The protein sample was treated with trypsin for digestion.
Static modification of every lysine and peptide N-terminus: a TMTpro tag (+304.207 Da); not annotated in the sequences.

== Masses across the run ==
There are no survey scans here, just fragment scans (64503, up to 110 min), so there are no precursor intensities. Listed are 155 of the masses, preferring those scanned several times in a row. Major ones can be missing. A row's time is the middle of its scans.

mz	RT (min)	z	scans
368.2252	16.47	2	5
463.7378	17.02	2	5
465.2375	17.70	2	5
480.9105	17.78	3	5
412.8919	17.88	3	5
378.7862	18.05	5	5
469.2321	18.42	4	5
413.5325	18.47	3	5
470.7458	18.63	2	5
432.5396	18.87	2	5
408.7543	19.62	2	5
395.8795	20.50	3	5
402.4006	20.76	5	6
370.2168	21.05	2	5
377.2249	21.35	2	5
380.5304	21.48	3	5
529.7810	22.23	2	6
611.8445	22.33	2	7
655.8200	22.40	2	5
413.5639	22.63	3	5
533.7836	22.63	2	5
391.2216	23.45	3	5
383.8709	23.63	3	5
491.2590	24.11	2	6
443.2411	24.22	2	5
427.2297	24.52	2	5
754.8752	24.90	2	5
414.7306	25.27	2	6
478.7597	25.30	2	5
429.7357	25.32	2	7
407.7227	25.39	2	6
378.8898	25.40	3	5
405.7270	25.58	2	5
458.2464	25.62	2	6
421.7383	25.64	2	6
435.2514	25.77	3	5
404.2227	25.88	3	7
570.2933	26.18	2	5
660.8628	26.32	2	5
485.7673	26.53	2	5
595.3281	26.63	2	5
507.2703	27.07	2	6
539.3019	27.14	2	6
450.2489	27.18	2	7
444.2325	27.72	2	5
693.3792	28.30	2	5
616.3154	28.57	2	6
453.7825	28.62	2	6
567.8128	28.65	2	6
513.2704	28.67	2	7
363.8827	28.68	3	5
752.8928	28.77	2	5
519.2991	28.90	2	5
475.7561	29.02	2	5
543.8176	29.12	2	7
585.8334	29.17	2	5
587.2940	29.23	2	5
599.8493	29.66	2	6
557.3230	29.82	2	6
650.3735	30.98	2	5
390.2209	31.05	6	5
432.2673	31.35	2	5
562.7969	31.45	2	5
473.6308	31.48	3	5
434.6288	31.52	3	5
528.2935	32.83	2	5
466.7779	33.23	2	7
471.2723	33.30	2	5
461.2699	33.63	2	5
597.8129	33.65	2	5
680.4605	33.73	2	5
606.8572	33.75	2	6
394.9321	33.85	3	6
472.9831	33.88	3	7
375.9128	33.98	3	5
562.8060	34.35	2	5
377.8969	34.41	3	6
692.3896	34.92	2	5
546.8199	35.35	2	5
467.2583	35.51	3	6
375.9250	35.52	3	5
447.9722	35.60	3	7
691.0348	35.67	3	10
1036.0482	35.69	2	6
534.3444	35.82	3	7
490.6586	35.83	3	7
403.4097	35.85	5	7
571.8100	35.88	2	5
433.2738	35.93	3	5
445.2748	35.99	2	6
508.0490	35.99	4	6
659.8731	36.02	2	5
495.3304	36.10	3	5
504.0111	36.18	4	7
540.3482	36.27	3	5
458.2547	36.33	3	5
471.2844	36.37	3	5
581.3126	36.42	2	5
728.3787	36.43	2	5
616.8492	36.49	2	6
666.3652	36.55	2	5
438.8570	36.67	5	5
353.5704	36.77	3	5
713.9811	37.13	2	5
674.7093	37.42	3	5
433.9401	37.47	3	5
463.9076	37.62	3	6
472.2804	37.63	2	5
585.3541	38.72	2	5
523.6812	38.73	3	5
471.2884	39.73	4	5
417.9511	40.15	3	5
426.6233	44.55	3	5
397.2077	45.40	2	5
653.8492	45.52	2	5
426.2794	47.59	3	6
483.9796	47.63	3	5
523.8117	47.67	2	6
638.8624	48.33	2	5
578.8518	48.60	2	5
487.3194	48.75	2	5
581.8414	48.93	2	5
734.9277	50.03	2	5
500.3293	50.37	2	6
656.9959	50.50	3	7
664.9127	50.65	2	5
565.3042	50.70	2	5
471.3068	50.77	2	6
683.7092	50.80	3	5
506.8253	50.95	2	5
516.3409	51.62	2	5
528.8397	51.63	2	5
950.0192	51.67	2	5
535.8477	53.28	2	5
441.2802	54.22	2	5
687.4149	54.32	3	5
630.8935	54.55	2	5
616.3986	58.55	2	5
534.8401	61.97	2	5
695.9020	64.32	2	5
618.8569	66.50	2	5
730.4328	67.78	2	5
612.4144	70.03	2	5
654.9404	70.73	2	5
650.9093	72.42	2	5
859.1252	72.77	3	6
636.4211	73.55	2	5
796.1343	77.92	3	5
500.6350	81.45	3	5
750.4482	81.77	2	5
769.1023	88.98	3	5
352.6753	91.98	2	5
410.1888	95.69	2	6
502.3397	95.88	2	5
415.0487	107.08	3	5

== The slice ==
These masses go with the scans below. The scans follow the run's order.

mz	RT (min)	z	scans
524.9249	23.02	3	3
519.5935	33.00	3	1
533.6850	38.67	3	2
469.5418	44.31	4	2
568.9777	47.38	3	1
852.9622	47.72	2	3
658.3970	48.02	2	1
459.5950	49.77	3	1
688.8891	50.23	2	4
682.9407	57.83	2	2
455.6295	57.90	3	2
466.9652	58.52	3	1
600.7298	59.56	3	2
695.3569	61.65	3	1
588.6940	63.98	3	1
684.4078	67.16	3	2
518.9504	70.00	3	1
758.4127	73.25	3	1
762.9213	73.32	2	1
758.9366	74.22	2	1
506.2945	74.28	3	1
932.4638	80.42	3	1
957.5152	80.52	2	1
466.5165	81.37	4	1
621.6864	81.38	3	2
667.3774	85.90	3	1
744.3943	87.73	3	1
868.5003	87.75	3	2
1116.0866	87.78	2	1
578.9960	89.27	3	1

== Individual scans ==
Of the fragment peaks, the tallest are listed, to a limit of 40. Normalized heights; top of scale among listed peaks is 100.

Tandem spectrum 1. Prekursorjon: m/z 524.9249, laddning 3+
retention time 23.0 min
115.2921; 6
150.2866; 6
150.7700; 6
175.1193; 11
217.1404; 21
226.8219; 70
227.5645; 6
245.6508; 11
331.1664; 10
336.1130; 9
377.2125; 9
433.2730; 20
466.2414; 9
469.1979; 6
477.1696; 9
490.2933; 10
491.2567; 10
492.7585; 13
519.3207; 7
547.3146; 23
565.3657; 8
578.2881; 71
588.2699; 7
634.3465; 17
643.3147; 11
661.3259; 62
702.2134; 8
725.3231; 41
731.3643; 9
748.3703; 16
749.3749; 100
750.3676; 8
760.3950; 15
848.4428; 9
Annotated peaks:
m/z 175.1193: y1
m/z 377.2125: y3
m/z 433.2730: b1
m/z 490.2933: b2
m/z 491.2567: y4
m/z 519.3207: a3
m/z 547.3146: b3
m/z 578.2881: y5
m/z 634.3465: b4
m/z 661.3259: y6-CH4SO
m/z 725.3231: y6
m/z 731.3643: b5-H2O
m/z 749.3749: b5
m/z 760.3950: y7-CH4SO
m/z 848.4428: b6
Best match: QGGSDVM[+15.9949]SNTTR
Confidence: 0.99

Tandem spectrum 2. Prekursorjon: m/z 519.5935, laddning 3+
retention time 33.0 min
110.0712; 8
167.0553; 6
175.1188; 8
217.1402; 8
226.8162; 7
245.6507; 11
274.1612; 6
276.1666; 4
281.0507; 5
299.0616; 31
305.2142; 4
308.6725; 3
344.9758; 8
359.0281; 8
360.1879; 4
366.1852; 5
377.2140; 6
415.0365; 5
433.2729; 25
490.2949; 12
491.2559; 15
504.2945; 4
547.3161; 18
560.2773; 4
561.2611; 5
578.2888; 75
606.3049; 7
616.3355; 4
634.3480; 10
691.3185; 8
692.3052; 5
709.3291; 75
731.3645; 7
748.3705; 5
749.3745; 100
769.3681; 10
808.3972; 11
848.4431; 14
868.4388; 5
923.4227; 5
Compared with scan 1, this peptide measures about 15.99 Da lighter. Shared peaks include scan 1's b3, b4, b5, b6, y1, y3, y4 and y5. Moved by the same mass: that scan's y6 to 709.3291.
Annotated peaks:
m/z 175.1188: y1
m/z 276.1666: y2
m/z 305.2142: whole tag
m/z 360.1879: y3-NH3
m/z 377.2140: y3
m/z 433.2729: b1
m/z 490.2949: b2
m/z 491.2559: y4
m/z 547.3161: b3
m/z 560.2773: y5-H2O
m/z 561.2611: y5-NH3
m/z 578.2888: y5
m/z 616.3355: b4-H2O
m/z 634.3480: b4
m/z 691.3185: y6-H2O
m/z 692.3052: y6-NH3
m/z 709.3291: y6
m/z 731.3645: b5-H2O
m/z 749.3745: b5
m/z 808.3972: y7
m/z 848.4431: b6
m/z 923.4227: y8
Best match: QGGSDVMSNTTR
Confidence: 0.99

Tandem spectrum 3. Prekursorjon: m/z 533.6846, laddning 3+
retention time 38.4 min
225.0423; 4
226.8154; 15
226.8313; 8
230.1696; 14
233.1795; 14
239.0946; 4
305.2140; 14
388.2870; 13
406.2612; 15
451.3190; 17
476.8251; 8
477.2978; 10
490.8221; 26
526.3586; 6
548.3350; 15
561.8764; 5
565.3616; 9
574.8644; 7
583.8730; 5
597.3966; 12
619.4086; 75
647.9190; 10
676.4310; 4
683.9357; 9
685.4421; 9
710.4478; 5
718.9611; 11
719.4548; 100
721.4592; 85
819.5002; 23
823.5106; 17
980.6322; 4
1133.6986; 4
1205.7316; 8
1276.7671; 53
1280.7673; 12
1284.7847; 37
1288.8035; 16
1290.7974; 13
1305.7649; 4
Annotated peaks:
m/z 305.2140: whole tag
m/z 406.2612: b1
m/z 451.3190: y1
m/z 477.2978: b2
m/z 490.8221: b4 2+
m/z 526.3586: y4 2+
m/z 548.3350: b3
m/z 561.8764: y5 2+
m/z 574.8644: b6 2+
m/z 597.3966: y6 2+
m/z 619.4086: y3
m/z 980.6322: b4
Best match: TAAKPAK
Confidence: 0.99

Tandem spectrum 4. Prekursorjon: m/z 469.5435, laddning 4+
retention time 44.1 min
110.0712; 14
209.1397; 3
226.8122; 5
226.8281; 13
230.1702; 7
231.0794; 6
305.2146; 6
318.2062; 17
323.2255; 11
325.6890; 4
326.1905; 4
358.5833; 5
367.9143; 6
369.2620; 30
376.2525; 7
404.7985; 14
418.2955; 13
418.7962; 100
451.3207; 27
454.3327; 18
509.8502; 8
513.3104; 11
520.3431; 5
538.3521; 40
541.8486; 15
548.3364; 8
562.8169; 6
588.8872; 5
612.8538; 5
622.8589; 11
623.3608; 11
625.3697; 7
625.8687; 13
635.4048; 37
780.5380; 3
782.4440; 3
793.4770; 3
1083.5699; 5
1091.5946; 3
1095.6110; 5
Annotated peaks:
m/z 305.2146: whole tag
m/z 318.2062: y3 2+
m/z 369.2620: b1 2+
m/z 418.7962: b2 2+
m/z 451.3207: y1
m/z 520.3431: y2-H2O
m/z 538.3521: y2
m/z 541.8486: b4 2+
m/z 635.4048: y3
m/z 793.4770: y5
Best match: KVVM[+15.9949]TGPSK
Confidence: 0.99

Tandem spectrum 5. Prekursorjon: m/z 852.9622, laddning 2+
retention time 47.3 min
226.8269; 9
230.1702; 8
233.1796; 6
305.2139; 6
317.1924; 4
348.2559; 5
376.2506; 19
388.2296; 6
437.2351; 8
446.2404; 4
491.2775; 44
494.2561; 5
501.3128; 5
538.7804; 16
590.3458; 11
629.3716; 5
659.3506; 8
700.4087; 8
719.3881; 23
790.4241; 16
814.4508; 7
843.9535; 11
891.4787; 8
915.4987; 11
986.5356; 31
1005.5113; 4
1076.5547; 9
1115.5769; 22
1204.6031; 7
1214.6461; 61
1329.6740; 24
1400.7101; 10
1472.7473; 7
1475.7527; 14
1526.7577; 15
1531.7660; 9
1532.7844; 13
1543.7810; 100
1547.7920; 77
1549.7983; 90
Annotated peaks:
m/z 305.2139: whole tag
m/z 317.1924: y3
m/z 348.2559: a1
m/z 376.2506: b1
m/z 388.2296: y4
m/z 491.2775: b2
m/z 501.3128: y5
m/z 590.3458: b3
m/z 629.3716: y6
m/z 700.4087: y7
m/z 719.3881: b4
m/z 790.4241: b5
m/z 814.4508: y8
m/z 843.9535: precursor-H2O 2+
m/z 891.4787: b6
m/z 915.4987: y9
m/z 986.5356: y10
m/z 1005.5113: b7
m/z 1076.5547: b8
m/z 1115.5769: y11
m/z 1204.6031: b9
m/z 1214.6461: y12
m/z 1329.6740: y13
Best match: ADVEATNAQLAAAR
Confidence: 0.99

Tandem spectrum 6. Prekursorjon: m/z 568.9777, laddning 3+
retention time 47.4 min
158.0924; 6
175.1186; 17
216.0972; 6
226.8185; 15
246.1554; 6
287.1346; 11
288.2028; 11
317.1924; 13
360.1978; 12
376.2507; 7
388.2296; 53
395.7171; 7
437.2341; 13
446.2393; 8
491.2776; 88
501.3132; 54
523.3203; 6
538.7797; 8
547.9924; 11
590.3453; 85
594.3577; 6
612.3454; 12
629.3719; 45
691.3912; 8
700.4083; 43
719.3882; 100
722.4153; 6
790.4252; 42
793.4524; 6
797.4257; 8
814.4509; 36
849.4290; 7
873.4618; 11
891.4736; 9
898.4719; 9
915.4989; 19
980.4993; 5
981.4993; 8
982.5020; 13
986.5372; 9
The same neutral mass as scan 5, at another charge and at about the same time. The peaks in common include scan 5's y3, y4, y5, y6, y7, y8, y9 and y10.
Annotated peaks:
m/z 158.0924: y1-NH3
m/z 175.1186: y1
m/z 216.0972: int(TN)
m/z 246.1554: y2
m/z 287.1346: int(ATN)
m/z 317.1924: y3
m/z 376.2507: b1
m/z 388.2296: y4
m/z 491.2776: b2
m/z 501.3132: y5
m/z 590.3453: b3
m/z 612.3454: y6-NH3
m/z 629.3719: y6
m/z 691.3912: a4
m/z 700.4083: y7
m/z 719.3882: b4
m/z 790.4252: b5
m/z 797.4257: y8-NH3
m/z 814.4509: y8
m/z 873.4618: b6-H2O
m/z 891.4736: b6
m/z 898.4719: y9-NH3
m/z 915.4989: y9
m/z 986.5372: y10
Best match: ADVEATNAQLAAAR
Confidence: 0.99

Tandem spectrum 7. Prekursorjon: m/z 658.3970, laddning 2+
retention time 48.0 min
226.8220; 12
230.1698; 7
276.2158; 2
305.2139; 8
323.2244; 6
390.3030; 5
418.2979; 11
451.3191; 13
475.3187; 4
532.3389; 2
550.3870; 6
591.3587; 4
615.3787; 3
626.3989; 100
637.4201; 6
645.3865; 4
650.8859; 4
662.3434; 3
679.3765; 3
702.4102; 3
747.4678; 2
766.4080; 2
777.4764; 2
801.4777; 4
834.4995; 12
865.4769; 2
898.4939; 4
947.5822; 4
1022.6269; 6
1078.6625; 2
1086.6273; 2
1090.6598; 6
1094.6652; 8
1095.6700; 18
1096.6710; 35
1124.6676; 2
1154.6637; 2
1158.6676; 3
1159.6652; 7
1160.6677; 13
Annotated peaks:
m/z 305.2139: whole tag
m/z 390.3030: a1
m/z 418.2979: b1
m/z 451.3191: y1
m/z 475.3187: b2
m/z 532.3389: b3
m/z 550.3870: y2
m/z 615.3787: b4-CH4SO
m/z 626.3989: precursor-CH4SO 2+
m/z 637.4201: y3
m/z 679.3765: b4
m/z 702.4102: b5-CH4SO
m/z 766.4080: b5
m/z 777.4764: y5-CH4SO
m/z 801.4777: b6-CH4SO
m/z 834.4995: y6-CH4SO
m/z 865.4769: b6
m/z 898.4939: y6
Best match: LGGM[+15.9949]SVK
Confidence: 0.99

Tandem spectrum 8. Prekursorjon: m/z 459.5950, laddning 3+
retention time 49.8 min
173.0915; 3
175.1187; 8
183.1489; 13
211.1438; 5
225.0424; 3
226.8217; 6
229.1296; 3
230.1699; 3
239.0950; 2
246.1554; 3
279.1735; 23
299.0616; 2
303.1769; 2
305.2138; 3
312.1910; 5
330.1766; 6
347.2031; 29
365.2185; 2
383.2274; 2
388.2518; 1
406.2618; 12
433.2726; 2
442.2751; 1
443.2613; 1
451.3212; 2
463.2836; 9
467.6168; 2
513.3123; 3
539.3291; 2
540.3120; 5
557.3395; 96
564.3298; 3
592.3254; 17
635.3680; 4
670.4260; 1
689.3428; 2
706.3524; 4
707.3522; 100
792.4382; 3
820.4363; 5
Annotated peaks:
m/z 173.0915: int(TA)
m/z 175.1187: y1
m/z 183.1489: int(IP-CO)
m/z 211.1438: int(IP)
m/z 229.1296: y2-NH3
m/z 246.1554: y2
m/z 279.1735: y5 2+
m/z 305.2138: whole tag
m/z 312.1910: int(PIT)
m/z 330.1766: y3-NH3
m/z 347.2031: y3
m/z 383.2274: int(PITA)
m/z 406.2618: b1
m/z 442.2751: y4-H2O
m/z 443.2613: y4-NH3
m/z 463.2836: b2
m/z 539.3291: y5-H2O
m/z 540.3120: y5-NH3
m/z 557.3395: y5
m/z 564.3298: a3
m/z 592.3254: b3
m/z 670.4260: y6
m/z 689.3428: b4-H2O
m/z 707.3522: b4
m/z 792.4382: a5
m/z 820.4363: b5
Best match: TGEDIPITAR
Confidence: 0.99

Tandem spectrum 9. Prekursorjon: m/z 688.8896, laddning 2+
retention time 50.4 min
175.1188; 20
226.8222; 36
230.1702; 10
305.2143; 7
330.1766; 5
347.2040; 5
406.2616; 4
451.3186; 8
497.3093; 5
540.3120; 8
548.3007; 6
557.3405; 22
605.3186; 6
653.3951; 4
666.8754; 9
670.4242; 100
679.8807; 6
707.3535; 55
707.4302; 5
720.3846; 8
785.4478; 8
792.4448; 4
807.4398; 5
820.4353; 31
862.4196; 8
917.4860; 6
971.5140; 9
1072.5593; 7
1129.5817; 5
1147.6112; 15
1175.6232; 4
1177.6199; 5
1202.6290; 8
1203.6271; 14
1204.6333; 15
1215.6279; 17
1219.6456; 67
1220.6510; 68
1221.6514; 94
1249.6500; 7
Same neutral mass as scan 8, in a different charge state. Shared peaks include scan 8's b1, b4, b5, y1, y3, y5 and y6.
Annotated peaks:
m/z 175.1188: y1
m/z 305.2143: whole tag
m/z 330.1766: y3-NH3
m/z 347.2040: y3
m/z 406.2616: b1
m/z 540.3120: y5-NH3
m/z 557.3405: y5
m/z 653.3951: y6-NH3
m/z 670.4242: y6
m/z 679.8807: precursor-H2O 2+
m/z 707.3535: b4
m/z 785.4478: y7
m/z 792.4448: a5
m/z 820.4353: b5
m/z 917.4860: b6
m/z 971.5140: y9
Best match: TGEDIPITAR
Confidence: 0.99

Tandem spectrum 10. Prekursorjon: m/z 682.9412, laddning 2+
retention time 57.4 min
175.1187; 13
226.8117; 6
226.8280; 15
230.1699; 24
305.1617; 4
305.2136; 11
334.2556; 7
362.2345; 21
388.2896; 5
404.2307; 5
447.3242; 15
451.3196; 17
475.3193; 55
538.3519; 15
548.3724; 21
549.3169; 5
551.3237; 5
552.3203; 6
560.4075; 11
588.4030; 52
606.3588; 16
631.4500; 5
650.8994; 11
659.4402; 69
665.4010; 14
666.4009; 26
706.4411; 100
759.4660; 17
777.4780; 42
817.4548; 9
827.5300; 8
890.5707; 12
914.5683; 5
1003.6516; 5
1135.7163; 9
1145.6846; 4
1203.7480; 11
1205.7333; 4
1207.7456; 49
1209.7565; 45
Annotated peaks:
m/z 305.2136: whole tag
m/z 362.2345: b1
m/z 447.3242: a2
m/z 451.3196: y1
m/z 475.3193: b2
m/z 538.3519: y2
m/z 560.4075: a3
m/z 588.4030: b3
m/z 631.4500: a4
m/z 659.4402: b4
m/z 706.4411: y4
m/z 759.4660: y5-H2O
m/z 777.4780: y5
m/z 827.5300: b6
m/z 914.5683: b7
m/z 1003.6516: y7
Best match: GLIAPASK
Confidence: 0.99

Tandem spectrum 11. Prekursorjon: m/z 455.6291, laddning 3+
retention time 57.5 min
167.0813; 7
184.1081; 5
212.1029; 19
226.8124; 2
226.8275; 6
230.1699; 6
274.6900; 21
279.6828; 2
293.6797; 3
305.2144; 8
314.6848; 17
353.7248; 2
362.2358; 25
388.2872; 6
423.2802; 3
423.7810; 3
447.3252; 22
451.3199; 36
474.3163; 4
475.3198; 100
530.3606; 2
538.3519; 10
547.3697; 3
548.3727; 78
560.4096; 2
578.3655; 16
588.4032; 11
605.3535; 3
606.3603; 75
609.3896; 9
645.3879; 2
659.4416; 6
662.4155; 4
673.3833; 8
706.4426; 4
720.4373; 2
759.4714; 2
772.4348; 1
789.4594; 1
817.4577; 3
Same neutral mass as scan 10, in a different charge state and at about the same time. Shared peaks include that scan's b1, b2, b3, b4, y1, y2 and y4.
Annotated peaks:
m/z 305.2144: whole tag
m/z 353.7248: y4 2+
m/z 362.2358: b1
m/z 447.3252: a2
m/z 451.3199: y1
m/z 475.3198: b2
m/z 538.3519: y2
m/z 560.4096: a3
m/z 588.4032: b3
m/z 609.3896: y3
m/z 659.4416: b4
m/z 706.4426: y4
m/z 759.4714: y5-H2O
Best match: GLIAPASK
Confidence: 0.99

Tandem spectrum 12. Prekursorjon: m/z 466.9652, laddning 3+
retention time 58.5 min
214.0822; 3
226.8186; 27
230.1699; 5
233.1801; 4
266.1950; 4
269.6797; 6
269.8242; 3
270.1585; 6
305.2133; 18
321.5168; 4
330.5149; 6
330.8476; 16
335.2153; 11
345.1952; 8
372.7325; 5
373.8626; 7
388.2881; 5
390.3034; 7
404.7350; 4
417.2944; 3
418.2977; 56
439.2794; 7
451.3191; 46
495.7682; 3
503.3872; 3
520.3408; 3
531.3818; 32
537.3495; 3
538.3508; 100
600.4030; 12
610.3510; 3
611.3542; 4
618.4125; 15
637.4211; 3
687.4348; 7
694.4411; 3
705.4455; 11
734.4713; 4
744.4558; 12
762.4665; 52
Annotated peaks:
m/z 269.6797: y2 2+
m/z 305.2133: whole tag
m/z 390.3034: a1
m/z 418.2977: b1
m/z 451.3191: y1
m/z 503.3872: a2
m/z 520.3408: y2-H2O
m/z 531.3818: b2
m/z 538.3508: y2
m/z 600.4030: b3-H2O
m/z 618.4125: b3
m/z 637.4211: y3
m/z 687.4348: b4-H2O
m/z 694.4411: y4
m/z 705.4455: b4
m/z 734.4713: a5
m/z 744.4558: b5-H2O
m/z 762.4665: b5
Best match: LISSGVSK
Confidence: 0.99

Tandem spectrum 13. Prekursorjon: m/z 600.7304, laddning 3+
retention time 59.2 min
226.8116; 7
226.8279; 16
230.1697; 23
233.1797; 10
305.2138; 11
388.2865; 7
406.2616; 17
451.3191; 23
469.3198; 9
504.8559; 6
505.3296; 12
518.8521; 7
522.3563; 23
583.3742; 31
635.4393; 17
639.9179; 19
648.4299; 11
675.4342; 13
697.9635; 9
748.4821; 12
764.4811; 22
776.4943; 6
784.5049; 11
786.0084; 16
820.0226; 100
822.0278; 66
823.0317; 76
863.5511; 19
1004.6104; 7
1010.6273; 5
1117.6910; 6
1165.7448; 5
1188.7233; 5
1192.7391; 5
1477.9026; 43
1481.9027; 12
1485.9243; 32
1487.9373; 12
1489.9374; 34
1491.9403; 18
Annotated peaks:
m/z 305.2138: whole tag
m/z 406.2616: b1
m/z 451.3191: y1
m/z 469.3198: b3 2+
m/z 505.3296: b2
m/z 518.8521: b4 2+
m/z 522.3563: y2
m/z 583.3742: b5 2+
m/z 635.4393: y3
m/z 639.9179: b6 2+
m/z 648.4299: y6 2+
m/z 675.4342: b7 2+
m/z 697.9635: y7 2+
m/z 764.4811: y4
m/z 863.5511: y5
m/z 1165.7448: b5
Best match: TVKVELAK
Confidence: 0.99

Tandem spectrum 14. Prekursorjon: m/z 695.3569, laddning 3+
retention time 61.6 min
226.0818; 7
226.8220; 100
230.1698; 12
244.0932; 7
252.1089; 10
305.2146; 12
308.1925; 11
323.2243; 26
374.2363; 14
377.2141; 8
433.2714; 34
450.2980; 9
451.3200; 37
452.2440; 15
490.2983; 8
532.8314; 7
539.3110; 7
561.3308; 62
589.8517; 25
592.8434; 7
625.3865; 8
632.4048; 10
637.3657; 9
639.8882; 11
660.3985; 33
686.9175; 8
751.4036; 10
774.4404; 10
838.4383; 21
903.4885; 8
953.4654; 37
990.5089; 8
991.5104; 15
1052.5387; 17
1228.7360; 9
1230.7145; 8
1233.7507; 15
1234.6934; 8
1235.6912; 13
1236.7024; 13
Annotated peaks:
m/z 305.2146: whole tag
m/z 377.2141: y3
m/z 433.2714: b1
m/z 490.2983: y4
m/z 561.3308: b2
m/z 632.4048: a3
m/z 637.3657: y5
m/z 660.3985: b3
m/z 751.4036: y6
m/z 774.4404: b4
m/z 838.4383: y7
m/z 903.4885: b5
m/z 953.4654: y8
m/z 1052.5387: y9
Best match: QQVNEEVDSNFLTTR
Confidence: 0.99

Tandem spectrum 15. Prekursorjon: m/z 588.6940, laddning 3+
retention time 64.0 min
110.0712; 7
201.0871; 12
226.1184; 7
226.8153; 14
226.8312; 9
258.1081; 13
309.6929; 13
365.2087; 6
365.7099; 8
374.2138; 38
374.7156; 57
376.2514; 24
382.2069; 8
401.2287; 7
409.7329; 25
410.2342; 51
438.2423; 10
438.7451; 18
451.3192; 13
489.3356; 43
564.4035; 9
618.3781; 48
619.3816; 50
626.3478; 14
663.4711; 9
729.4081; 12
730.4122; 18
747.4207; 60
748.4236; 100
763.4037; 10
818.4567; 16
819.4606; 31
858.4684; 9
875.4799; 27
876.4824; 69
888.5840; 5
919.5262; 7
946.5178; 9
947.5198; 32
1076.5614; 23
Annotated peaks:
m/z 110.0712: imm(H)
m/z 382.2069: b4 2+
m/z 438.7451: b5 2+
m/z 451.3192: y1
m/z 564.4035: y2
m/z 626.3478: b3
m/z 663.4711: y3
m/z 763.4037: b4
m/z 858.4684: b5-H2O
m/z 876.4824: b5
m/z 888.5840: y5
Best match: YASHLPQVLK
Confidence: 0.98

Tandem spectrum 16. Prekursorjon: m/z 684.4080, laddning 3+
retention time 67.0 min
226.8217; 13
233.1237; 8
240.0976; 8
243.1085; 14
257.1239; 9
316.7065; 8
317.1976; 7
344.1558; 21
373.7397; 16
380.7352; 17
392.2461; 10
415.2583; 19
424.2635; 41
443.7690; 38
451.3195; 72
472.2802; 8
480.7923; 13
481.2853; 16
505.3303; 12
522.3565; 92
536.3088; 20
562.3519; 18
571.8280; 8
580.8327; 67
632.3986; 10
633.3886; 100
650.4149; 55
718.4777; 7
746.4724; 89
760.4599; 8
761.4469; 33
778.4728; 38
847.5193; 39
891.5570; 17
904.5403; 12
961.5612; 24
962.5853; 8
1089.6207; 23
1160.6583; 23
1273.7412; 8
Annotated peaks:
m/z 243.1085: int(GGQ)
m/z 257.1239: int(QQ)
m/z 317.1976: y3-NH3 2+
m/z 344.1558: int(TGGQ)
m/z 392.2461: b1
m/z 451.3195: y1
m/z 505.3303: b2
m/z 522.3565: y2
m/z 562.3519: b3
m/z 633.3886: b4
m/z 650.4149: y3
m/z 718.4777: a5
m/z 746.4724: b5
m/z 760.4599: y4-H2O
m/z 761.4469: y4-NH3
m/z 778.4728: y4
m/z 847.5193: b6
m/z 891.5570: y5
m/z 904.5403: b7
m/z 961.5612: b8
m/z 962.5853: y6
m/z 1089.6207: b9
m/z 1160.6583: b10
m/z 1273.7412: b11
Best match: SLGALTGGQALQQAK
Confidence: 0.99

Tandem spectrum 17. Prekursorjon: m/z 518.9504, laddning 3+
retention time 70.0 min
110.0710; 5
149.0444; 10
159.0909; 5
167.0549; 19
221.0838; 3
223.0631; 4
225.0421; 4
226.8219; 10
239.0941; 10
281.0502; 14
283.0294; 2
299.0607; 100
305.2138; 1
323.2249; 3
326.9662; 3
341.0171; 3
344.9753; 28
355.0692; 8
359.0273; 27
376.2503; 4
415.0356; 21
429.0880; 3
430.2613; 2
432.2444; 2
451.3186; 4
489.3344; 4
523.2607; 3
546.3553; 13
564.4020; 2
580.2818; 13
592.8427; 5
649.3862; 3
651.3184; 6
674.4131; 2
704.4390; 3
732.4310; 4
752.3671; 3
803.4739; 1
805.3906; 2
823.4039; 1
Annotated peaks:
m/z 159.0909: imm(W)
m/z 305.2138: whole tag
m/z 376.2503: b1
m/z 489.3344: b2
m/z 523.2607: y5
m/z 546.3553: b3
m/z 580.2818: y6
m/z 651.3184: y7
m/z 704.4390: a4
m/z 732.4310: b4
m/z 752.3671: y8
m/z 803.4739: b5
m/z 805.3906: y9-H2O
m/z 823.4039: y9
Best match: ALGWATAGGSGFR
Confidence: 0.99

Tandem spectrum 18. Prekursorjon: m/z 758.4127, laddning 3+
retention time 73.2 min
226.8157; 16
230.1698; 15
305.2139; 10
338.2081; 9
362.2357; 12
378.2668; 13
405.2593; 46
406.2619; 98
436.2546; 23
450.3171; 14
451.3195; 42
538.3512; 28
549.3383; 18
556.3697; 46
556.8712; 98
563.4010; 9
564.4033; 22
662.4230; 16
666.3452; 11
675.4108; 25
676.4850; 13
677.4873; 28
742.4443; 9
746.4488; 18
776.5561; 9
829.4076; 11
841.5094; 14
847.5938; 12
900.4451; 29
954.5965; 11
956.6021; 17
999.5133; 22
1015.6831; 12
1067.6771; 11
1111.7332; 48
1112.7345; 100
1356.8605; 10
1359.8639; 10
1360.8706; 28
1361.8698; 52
Annotated peaks:
m/z 305.2139: whole tag
m/z 338.2081: y3 2+
m/z 436.2546: b1
m/z 451.3195: y1
m/z 538.3512: y2
m/z 666.3452: b3
m/z 675.4108: y3
m/z 746.4488: y4
m/z 829.4076: b4
m/z 900.4451: b5
m/z 999.5133: b6
Best match: METYAVFGNPIAHSK
Confidence: 0.99

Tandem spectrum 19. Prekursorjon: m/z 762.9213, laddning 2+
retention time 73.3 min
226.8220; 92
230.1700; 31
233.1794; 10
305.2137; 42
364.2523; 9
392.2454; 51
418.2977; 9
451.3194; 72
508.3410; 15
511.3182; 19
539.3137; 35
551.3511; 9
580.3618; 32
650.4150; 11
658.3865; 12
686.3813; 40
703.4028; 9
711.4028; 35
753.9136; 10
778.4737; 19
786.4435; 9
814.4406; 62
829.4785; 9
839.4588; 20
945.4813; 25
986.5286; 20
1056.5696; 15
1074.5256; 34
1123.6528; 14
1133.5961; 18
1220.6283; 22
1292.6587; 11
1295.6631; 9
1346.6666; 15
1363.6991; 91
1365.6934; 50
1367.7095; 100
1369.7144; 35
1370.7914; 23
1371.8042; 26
Annotated peaks:
m/z 305.2137: whole tag
m/z 364.2523: a1
m/z 392.2454: b1
m/z 451.3194: y1
m/z 511.3182: a2
m/z 539.3137: b2
m/z 580.3618: y2
m/z 658.3865: a3
m/z 686.3813: b3
m/z 711.4028: y3
m/z 753.9136: precursor-H2O 2+
m/z 786.4435: a4
m/z 814.4406: b4
m/z 839.4588: y4
m/z 945.4813: b5
m/z 986.5286: y5
m/z 1074.5256: b6
m/z 1133.5961: y6
Best match: SFFQMEK
Confidence: 0.99

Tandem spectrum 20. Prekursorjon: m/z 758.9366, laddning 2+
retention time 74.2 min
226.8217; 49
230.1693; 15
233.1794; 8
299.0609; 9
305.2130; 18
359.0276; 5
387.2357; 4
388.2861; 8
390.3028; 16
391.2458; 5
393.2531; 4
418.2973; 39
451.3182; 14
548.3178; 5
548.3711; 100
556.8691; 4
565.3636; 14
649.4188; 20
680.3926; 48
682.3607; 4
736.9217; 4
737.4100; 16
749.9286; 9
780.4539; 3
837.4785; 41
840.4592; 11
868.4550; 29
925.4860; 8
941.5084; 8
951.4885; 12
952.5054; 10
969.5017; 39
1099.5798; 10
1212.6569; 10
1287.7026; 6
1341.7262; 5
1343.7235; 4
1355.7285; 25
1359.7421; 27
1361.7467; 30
Annotated peaks:
m/z 305.2130: whole tag
m/z 390.3028: a1
m/z 418.2973: b1
m/z 451.3182: y1
m/z 548.3711: y2
m/z 565.3636: b2
m/z 649.4188: y3
m/z 680.3926: b3
m/z 737.4100: b4
m/z 749.9286: precursor-H2O 2+
m/z 780.4539: y4
m/z 837.4785: y5
m/z 840.4592: a5
m/z 868.4550: b5
m/z 941.5084: a6
m/z 951.4885: b6-H2O
m/z 952.5054: y6
m/z 969.5017: b6
m/z 1099.5798: y7
Best match: LFDGMTPK
Confidence: 0.99

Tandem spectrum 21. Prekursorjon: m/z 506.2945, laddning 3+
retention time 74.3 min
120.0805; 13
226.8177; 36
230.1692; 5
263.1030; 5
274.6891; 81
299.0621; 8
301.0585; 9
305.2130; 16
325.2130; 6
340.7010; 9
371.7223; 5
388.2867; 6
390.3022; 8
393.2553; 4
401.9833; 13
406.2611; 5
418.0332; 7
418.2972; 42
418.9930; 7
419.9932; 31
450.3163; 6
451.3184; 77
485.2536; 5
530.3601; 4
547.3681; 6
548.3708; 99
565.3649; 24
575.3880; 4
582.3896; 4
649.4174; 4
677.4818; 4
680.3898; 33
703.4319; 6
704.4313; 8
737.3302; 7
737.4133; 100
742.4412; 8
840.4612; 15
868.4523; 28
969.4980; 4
The same neutral mass as scan 20, in a different charge state and at about the same time. Shared peaks include that scan's b2, b3, b4, b5, b6, y1, y2 and y3.
Annotated peaks:
m/z 120.0805: imm(F)
m/z 263.1030: int(FD)
m/z 274.6891: y2 2+
m/z 305.2130: whole tag
m/z 325.2130: y3 2+
m/z 390.3022: a1
m/z 418.2972: b1
m/z 451.3184: y1
m/z 530.3601: y2-H2O
m/z 548.3708: y2
m/z 565.3649: b2
m/z 649.4174: y3
m/z 680.3898: b3
m/z 737.4133: b4
m/z 840.4612: a5
m/z 868.4523: b5
m/z 969.4980: b6
Best match: LFDGMTPK
Confidence: 0.99

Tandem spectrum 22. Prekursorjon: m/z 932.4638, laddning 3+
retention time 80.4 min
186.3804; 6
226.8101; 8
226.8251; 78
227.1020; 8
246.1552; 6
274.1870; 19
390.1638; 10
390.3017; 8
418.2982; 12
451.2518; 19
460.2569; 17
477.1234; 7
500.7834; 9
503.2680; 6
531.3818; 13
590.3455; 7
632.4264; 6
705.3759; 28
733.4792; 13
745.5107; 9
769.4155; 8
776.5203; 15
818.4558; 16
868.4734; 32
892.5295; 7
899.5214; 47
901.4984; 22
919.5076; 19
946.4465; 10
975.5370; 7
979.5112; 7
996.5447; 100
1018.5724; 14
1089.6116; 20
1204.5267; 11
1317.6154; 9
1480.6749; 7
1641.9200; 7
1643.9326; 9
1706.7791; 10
Annotated peaks:
m/z 246.1552: y2
m/z 390.1638: int(PEY)
m/z 503.2680: y4
m/z 590.3455: b3
m/z 705.3759: b4
m/z 818.4558: b5
m/z 901.4984: b6-H2O
m/z 919.5076: b6
m/z 946.4465: y8
m/z 1018.5724: b7
m/z 1089.6116: b8
m/z 1204.5267: y10
m/z 1317.6154: y11
m/z 1480.6749: y12
m/z 1706.7791: y14
Best match: VADDITVAPEYLEESNNQAWAR
Confidence: 0.99

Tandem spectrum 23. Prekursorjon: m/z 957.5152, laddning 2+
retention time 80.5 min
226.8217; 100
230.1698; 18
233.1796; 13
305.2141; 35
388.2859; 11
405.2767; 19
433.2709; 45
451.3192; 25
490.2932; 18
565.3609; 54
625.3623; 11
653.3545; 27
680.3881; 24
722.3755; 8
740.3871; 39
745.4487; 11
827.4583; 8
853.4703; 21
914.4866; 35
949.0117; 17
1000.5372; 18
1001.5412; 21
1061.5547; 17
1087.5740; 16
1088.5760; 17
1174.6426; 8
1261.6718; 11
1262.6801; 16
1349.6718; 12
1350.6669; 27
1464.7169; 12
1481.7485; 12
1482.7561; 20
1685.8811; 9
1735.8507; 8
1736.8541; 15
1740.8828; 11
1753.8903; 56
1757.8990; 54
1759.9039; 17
Annotated peaks:
m/z 305.2141: whole tag
m/z 405.2767: a1
m/z 433.2709: b1
m/z 451.3192: y1
m/z 490.2932: b2
m/z 565.3609: y2
m/z 625.3623: a3
m/z 653.3545: b3
m/z 680.3881: y3
m/z 722.3755: b4-H2O
m/z 740.3871: b4
m/z 827.4583: y4
m/z 853.4703: b5
m/z 914.4866: y5
m/z 1000.5372: b6
m/z 1001.5412: b6 isotope
m/z 1061.5547: y6
m/z 1087.5740: b7
m/z 1088.5760: b7 isotope
m/z 1174.6426: y7
m/z 1261.6718: y8
m/z 1262.6801: y8 isotope
m/z 1349.6718: b9
m/z 1464.7169: y10-NH3
m/z 1481.7485: y10
m/z 1482.7561: y10 isotope
Best match: QGYSLFSFDNK
Confidence: 0.99

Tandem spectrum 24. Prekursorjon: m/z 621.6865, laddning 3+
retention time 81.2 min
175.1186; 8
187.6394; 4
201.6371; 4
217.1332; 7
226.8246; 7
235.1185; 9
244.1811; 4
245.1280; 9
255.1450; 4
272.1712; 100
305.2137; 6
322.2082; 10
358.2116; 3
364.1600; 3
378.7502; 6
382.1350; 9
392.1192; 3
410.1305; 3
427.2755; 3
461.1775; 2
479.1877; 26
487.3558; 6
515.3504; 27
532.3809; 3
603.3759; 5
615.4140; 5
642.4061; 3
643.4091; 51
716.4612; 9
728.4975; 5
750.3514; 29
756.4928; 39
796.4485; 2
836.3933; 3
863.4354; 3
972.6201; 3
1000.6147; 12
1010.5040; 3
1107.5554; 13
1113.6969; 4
Annotated peaks:
m/z 175.1186: y1
m/z 217.1332: int(PF-CO)
m/z 235.1185: int(PH)
m/z 245.1280: int(PF)
m/z 255.1450: y2-NH3
m/z 272.1712: y2
m/z 305.2137: whole tag
m/z 358.2116: int(LPF)
m/z 364.1600: int(PHE)
m/z 382.1350: int(HED)
m/z 479.1877: int(PHED)
m/z 487.3558: a2
m/z 515.3504: b2
m/z 615.4140: a3
m/z 643.4091: b3
m/z 728.4975: a4
m/z 750.3514: y6
m/z 756.4928: b4
m/z 796.4485: b11 2+
m/z 863.4354: y7
m/z 972.6201: a6
m/z 1000.6147: b6
m/z 1010.5040: y8
m/z 1107.5554: y9
m/z 1113.6969: b7
Best match: PIQLPFIPHEDPR
Confidence: 0.99

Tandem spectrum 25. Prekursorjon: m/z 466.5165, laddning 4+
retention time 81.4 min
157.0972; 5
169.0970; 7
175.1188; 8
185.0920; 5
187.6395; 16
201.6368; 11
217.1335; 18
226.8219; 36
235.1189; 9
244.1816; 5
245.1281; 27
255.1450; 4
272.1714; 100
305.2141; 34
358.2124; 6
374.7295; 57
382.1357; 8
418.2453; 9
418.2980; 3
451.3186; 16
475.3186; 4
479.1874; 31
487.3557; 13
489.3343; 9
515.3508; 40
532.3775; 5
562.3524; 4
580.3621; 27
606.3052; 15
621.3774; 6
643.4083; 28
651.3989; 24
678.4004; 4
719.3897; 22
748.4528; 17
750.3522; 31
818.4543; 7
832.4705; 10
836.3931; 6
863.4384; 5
Same neutral mass as scan 24, at another charge and at about the same time. Recurring here: scan 24's b2, b3, y1, y2, y6 and y7.
Annotated peaks:
m/z 175.1188: y1
m/z 255.1450: y2-NH3
m/z 272.1714: y2
m/z 305.2141: whole tag
m/z 358.2124: int(LPF)
m/z 382.1357: int(HED)
m/z 479.1874: int(PHED)
m/z 487.3557: a2
m/z 515.3508: b2
m/z 643.4083: b3
m/z 750.3522: y6
m/z 863.4384: y7
Best match: PIQLPFIPHEDPR
Confidence: 0.99

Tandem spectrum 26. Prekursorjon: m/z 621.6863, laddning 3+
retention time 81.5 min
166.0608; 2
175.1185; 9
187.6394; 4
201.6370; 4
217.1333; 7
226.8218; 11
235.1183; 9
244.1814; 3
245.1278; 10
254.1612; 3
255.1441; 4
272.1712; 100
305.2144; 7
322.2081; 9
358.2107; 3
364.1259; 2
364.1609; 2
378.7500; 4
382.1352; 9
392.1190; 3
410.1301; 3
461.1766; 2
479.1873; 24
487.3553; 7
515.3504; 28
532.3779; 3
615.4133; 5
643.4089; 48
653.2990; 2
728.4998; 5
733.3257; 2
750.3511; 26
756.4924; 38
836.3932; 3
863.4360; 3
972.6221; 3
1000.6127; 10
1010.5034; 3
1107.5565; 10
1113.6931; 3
The same neutral mass as scan 25, in a different charge state and at about the same time. Shared peaks include scan 25's b2, b3, y1, y2, y6 and y7.
Annotated peaks:
m/z 175.1185: y1
m/z 217.1333: int(PF-CO)
m/z 235.1183: int(PH)
m/z 245.1278: int(PF)
m/z 254.1612: y2-H2O
m/z 255.1441: y2-NH3
m/z 272.1712: y2
m/z 305.2144: whole tag
m/z 358.2107: int(LPF)
m/z 364.1259: int(HED-H2O)
m/z 364.1609: int(PHE)
m/z 382.1352: int(HED)
m/z 479.1873: int(PHED)
m/z 487.3553: a2
m/z 515.3504: b2
m/z 615.4133: a3
m/z 643.4089: b3
m/z 653.2990: y5
m/z 728.4998: a4
m/z 733.3257: y6-NH3
m/z 750.3511: y6
m/z 756.4924: b4
m/z 863.4360: y7
m/z 972.6221: a6
m/z 1000.6127: b6
m/z 1010.5034: y8
m/z 1107.5565: y9
m/z 1113.6931: b7
Best match: PIQLPFIPHEDPR
Confidence: 0.99

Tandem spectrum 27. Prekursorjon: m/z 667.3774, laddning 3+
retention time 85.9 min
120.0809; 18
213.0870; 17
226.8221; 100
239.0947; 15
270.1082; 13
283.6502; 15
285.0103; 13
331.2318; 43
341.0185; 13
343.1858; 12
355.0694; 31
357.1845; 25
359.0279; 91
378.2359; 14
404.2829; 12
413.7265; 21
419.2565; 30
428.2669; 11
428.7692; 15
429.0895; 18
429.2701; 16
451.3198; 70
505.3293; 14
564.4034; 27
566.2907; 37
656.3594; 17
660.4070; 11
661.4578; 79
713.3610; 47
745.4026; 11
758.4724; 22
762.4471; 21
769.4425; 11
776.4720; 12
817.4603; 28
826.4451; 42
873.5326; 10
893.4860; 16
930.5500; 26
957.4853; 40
Annotated peaks:
m/z 120.0809: imm(F)
m/z 213.0870: int(PD)
m/z 270.1082: int(GPD)
m/z 331.2318: y3 2+
m/z 419.2565: b1
m/z 428.2669: y5-H2O 2+
m/z 451.3198: y1
m/z 564.4034: y2
m/z 566.2907: b2
m/z 661.4578: y3
m/z 713.3610: b3
m/z 758.4724: y4-H2O
m/z 762.4471: b4-CH4SO
m/z 826.4451: b4
m/z 873.5326: y5
m/z 893.4860: b5-CH4SO
m/z 930.5500: y6
m/z 957.4853: b5
Best match: NM[+15.9949]FLMLGPDPLK
Confidence: 0.99

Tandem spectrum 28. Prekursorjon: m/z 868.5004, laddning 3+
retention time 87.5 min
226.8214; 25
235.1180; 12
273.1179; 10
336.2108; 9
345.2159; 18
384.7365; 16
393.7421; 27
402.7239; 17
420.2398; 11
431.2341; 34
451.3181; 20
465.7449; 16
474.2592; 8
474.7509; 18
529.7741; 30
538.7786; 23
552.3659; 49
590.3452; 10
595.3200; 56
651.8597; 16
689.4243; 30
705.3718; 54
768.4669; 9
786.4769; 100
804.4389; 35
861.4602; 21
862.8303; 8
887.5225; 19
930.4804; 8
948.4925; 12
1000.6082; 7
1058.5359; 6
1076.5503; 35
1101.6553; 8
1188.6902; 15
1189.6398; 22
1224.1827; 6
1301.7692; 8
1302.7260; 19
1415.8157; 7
Annotated peaks:
m/z 235.1180: int(PH)
m/z 273.1179: int(GSQ)
m/z 336.2108: y3-H2O 2+
m/z 345.2159: y3 2+
m/z 384.7365: y4-H2O 2+
m/z 393.7421: y4 2+
m/z 420.2398: b1
m/z 451.3181: y1
m/z 552.3659: y2
m/z 590.3452: b3
m/z 689.4243: y3
m/z 705.3718: b4
m/z 768.4669: y4-H2O
m/z 786.4769: y4
m/z 804.4389: b5
m/z 861.4602: b6
m/z 862.8303: precursor-NH3 3+
m/z 887.5225: y5
m/z 930.4804: b7-H2O
m/z 948.4925: b7
m/z 1000.6082: y6
m/z 1058.5359: b8-H2O
m/z 1076.5503: b8
m/z 1101.6553: y7
m/z 1188.6902: y8
m/z 1189.6398: b9
m/z 1301.7692: y9
m/z 1302.7260: b10
Best match: DGLDVGSQLLLSTLTPHTK
Confidence: 0.99

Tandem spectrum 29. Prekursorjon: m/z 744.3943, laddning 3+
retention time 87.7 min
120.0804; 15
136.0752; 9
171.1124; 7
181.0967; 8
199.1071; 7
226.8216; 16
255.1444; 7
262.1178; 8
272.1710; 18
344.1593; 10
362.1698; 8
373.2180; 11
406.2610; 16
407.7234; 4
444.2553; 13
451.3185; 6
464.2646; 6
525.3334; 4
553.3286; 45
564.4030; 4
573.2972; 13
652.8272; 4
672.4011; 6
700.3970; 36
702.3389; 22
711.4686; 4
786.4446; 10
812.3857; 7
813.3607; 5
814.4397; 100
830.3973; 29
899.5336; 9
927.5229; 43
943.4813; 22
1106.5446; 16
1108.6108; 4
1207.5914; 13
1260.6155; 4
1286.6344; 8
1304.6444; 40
Annotated peaks:
m/z 120.0804: imm(F)
m/z 136.0752: imm(Y)
m/z 171.1124: int(PT-CO)
m/z 181.0967: int(PT-H2O)
m/z 199.1071: int(PT)
m/z 255.1444: y2-NH3
m/z 262.1178: int(FN)
m/z 272.1710: y2
m/z 344.1593: int(PTY-H2O)
m/z 362.1698: int(PTY)
m/z 373.2180: y3
m/z 406.2610: b1
m/z 444.2553: y4
m/z 525.3334: a2
m/z 553.3286: b2
m/z 573.2972: y5
m/z 652.8272: y11 2+
m/z 672.4011: a3
m/z 700.3970: b3
m/z 702.3389: y6
m/z 786.4446: a4
m/z 812.3857: y7-H2O
m/z 814.4397: b4
m/z 830.3973: y7
m/z 899.5336: a5
m/z 927.5229: b5
m/z 943.4813: y8
m/z 1106.5446: y9
m/z 1207.5914: y10
m/z 1286.6344: y11-H2O
m/z 1304.6444: y11
Best match: TFFNLPTYLQEEATPR
Confidence: 0.99

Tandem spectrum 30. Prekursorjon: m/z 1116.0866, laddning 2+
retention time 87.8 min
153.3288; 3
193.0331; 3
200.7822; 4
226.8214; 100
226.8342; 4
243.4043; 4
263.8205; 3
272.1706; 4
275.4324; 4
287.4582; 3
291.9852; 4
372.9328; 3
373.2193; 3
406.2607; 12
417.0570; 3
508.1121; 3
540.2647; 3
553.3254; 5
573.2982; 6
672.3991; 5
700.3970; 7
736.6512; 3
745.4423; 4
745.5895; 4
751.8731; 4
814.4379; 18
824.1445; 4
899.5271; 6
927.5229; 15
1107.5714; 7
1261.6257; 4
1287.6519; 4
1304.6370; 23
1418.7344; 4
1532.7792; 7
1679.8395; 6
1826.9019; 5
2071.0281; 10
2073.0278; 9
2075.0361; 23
The same neutral mass as scan 29, at another charge and at about the same time. Shared peaks include that scan's b2, b3, b4, b5, y2, y3, y5 and y11.
Annotated peaks:
m/z 272.1706: y2
m/z 373.2193: y3
m/z 406.2607: b1
m/z 553.3254: b2
m/z 573.2982: y5
m/z 672.3991: a3
m/z 700.3970: b3
m/z 814.4379: b4
m/z 899.5271: a5
m/z 927.5229: b5
m/z 1107.5714: precursor-NH3 2+
m/z 1304.6370: y11
Best match: TFFNLPTYLQEEATPR
Confidence: 0.99

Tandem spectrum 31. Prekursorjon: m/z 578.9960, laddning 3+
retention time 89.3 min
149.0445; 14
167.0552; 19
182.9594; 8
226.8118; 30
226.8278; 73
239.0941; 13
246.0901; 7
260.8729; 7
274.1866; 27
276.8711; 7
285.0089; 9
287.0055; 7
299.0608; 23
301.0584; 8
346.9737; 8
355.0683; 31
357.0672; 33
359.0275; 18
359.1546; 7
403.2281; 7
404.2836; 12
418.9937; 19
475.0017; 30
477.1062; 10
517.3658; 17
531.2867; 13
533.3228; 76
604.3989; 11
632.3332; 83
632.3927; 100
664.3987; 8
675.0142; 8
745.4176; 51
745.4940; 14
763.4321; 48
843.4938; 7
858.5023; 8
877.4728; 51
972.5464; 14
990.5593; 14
Annotated peaks:
m/z 246.0901: int(MN)
m/z 274.1866: y2
m/z 359.1546: int(TQE)
m/z 403.2281: y3
m/z 531.2867: y4
m/z 533.3228: b2
m/z 604.3989: a3
m/z 632.3332: y5
m/z 632.3927: b3
m/z 745.4176: y6
m/z 763.4321: b4
m/z 858.5023: y7
m/z 877.4728: b5
m/z 972.5464: y8
m/z 990.5593: b6
Best match: IDVMNLLTQEVR
Confidence: 0.99

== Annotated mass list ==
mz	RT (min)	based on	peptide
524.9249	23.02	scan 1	QGGSDVM[+15.9949]SNTTR
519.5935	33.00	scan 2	QGGSDVMSNTTR
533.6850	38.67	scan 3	TAAKPAK
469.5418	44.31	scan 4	KVVM[+15.9949]TGPSK
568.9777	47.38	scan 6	ADVEATNAQLAAAR
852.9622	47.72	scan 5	ADVEATNAQLAAAR
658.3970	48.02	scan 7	LGGM[+15.9949]SVK
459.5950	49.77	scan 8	TGEDIPITAR
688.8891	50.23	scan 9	TGEDIPITAR
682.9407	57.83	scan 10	GLIAPASK
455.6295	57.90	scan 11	GLIAPASK
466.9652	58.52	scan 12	LISSGVSK
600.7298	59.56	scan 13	TVKVELAK
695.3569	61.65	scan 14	QQVNEEVDSNFLTTR
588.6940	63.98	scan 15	YASHLPQVLK
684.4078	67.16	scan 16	SLGALTGGQALQQAK
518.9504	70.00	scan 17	ALGWATAGGSGFR
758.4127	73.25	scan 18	METYAVFGNPIAHSK
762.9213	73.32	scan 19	SFFQMEK
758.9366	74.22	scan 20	LFDGMTPK
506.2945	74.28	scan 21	LFDGMTPK
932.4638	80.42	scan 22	VADDITVAPEYLEESNNQAWAR
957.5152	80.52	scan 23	QGYSLFSFDNK
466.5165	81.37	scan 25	PIQLPFIPHEDPR
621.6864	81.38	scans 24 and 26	PIQLPFIPHEDPR
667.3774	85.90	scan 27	NM[+15.9949]FLMLGPDPLK
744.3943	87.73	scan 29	TFFNLPTYLQEEATPR
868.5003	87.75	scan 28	DGLDVGSQLLLSTLTPHTK
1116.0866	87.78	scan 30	TFFNLPTYLQEEATPR
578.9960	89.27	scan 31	IDVMNLLTQEVR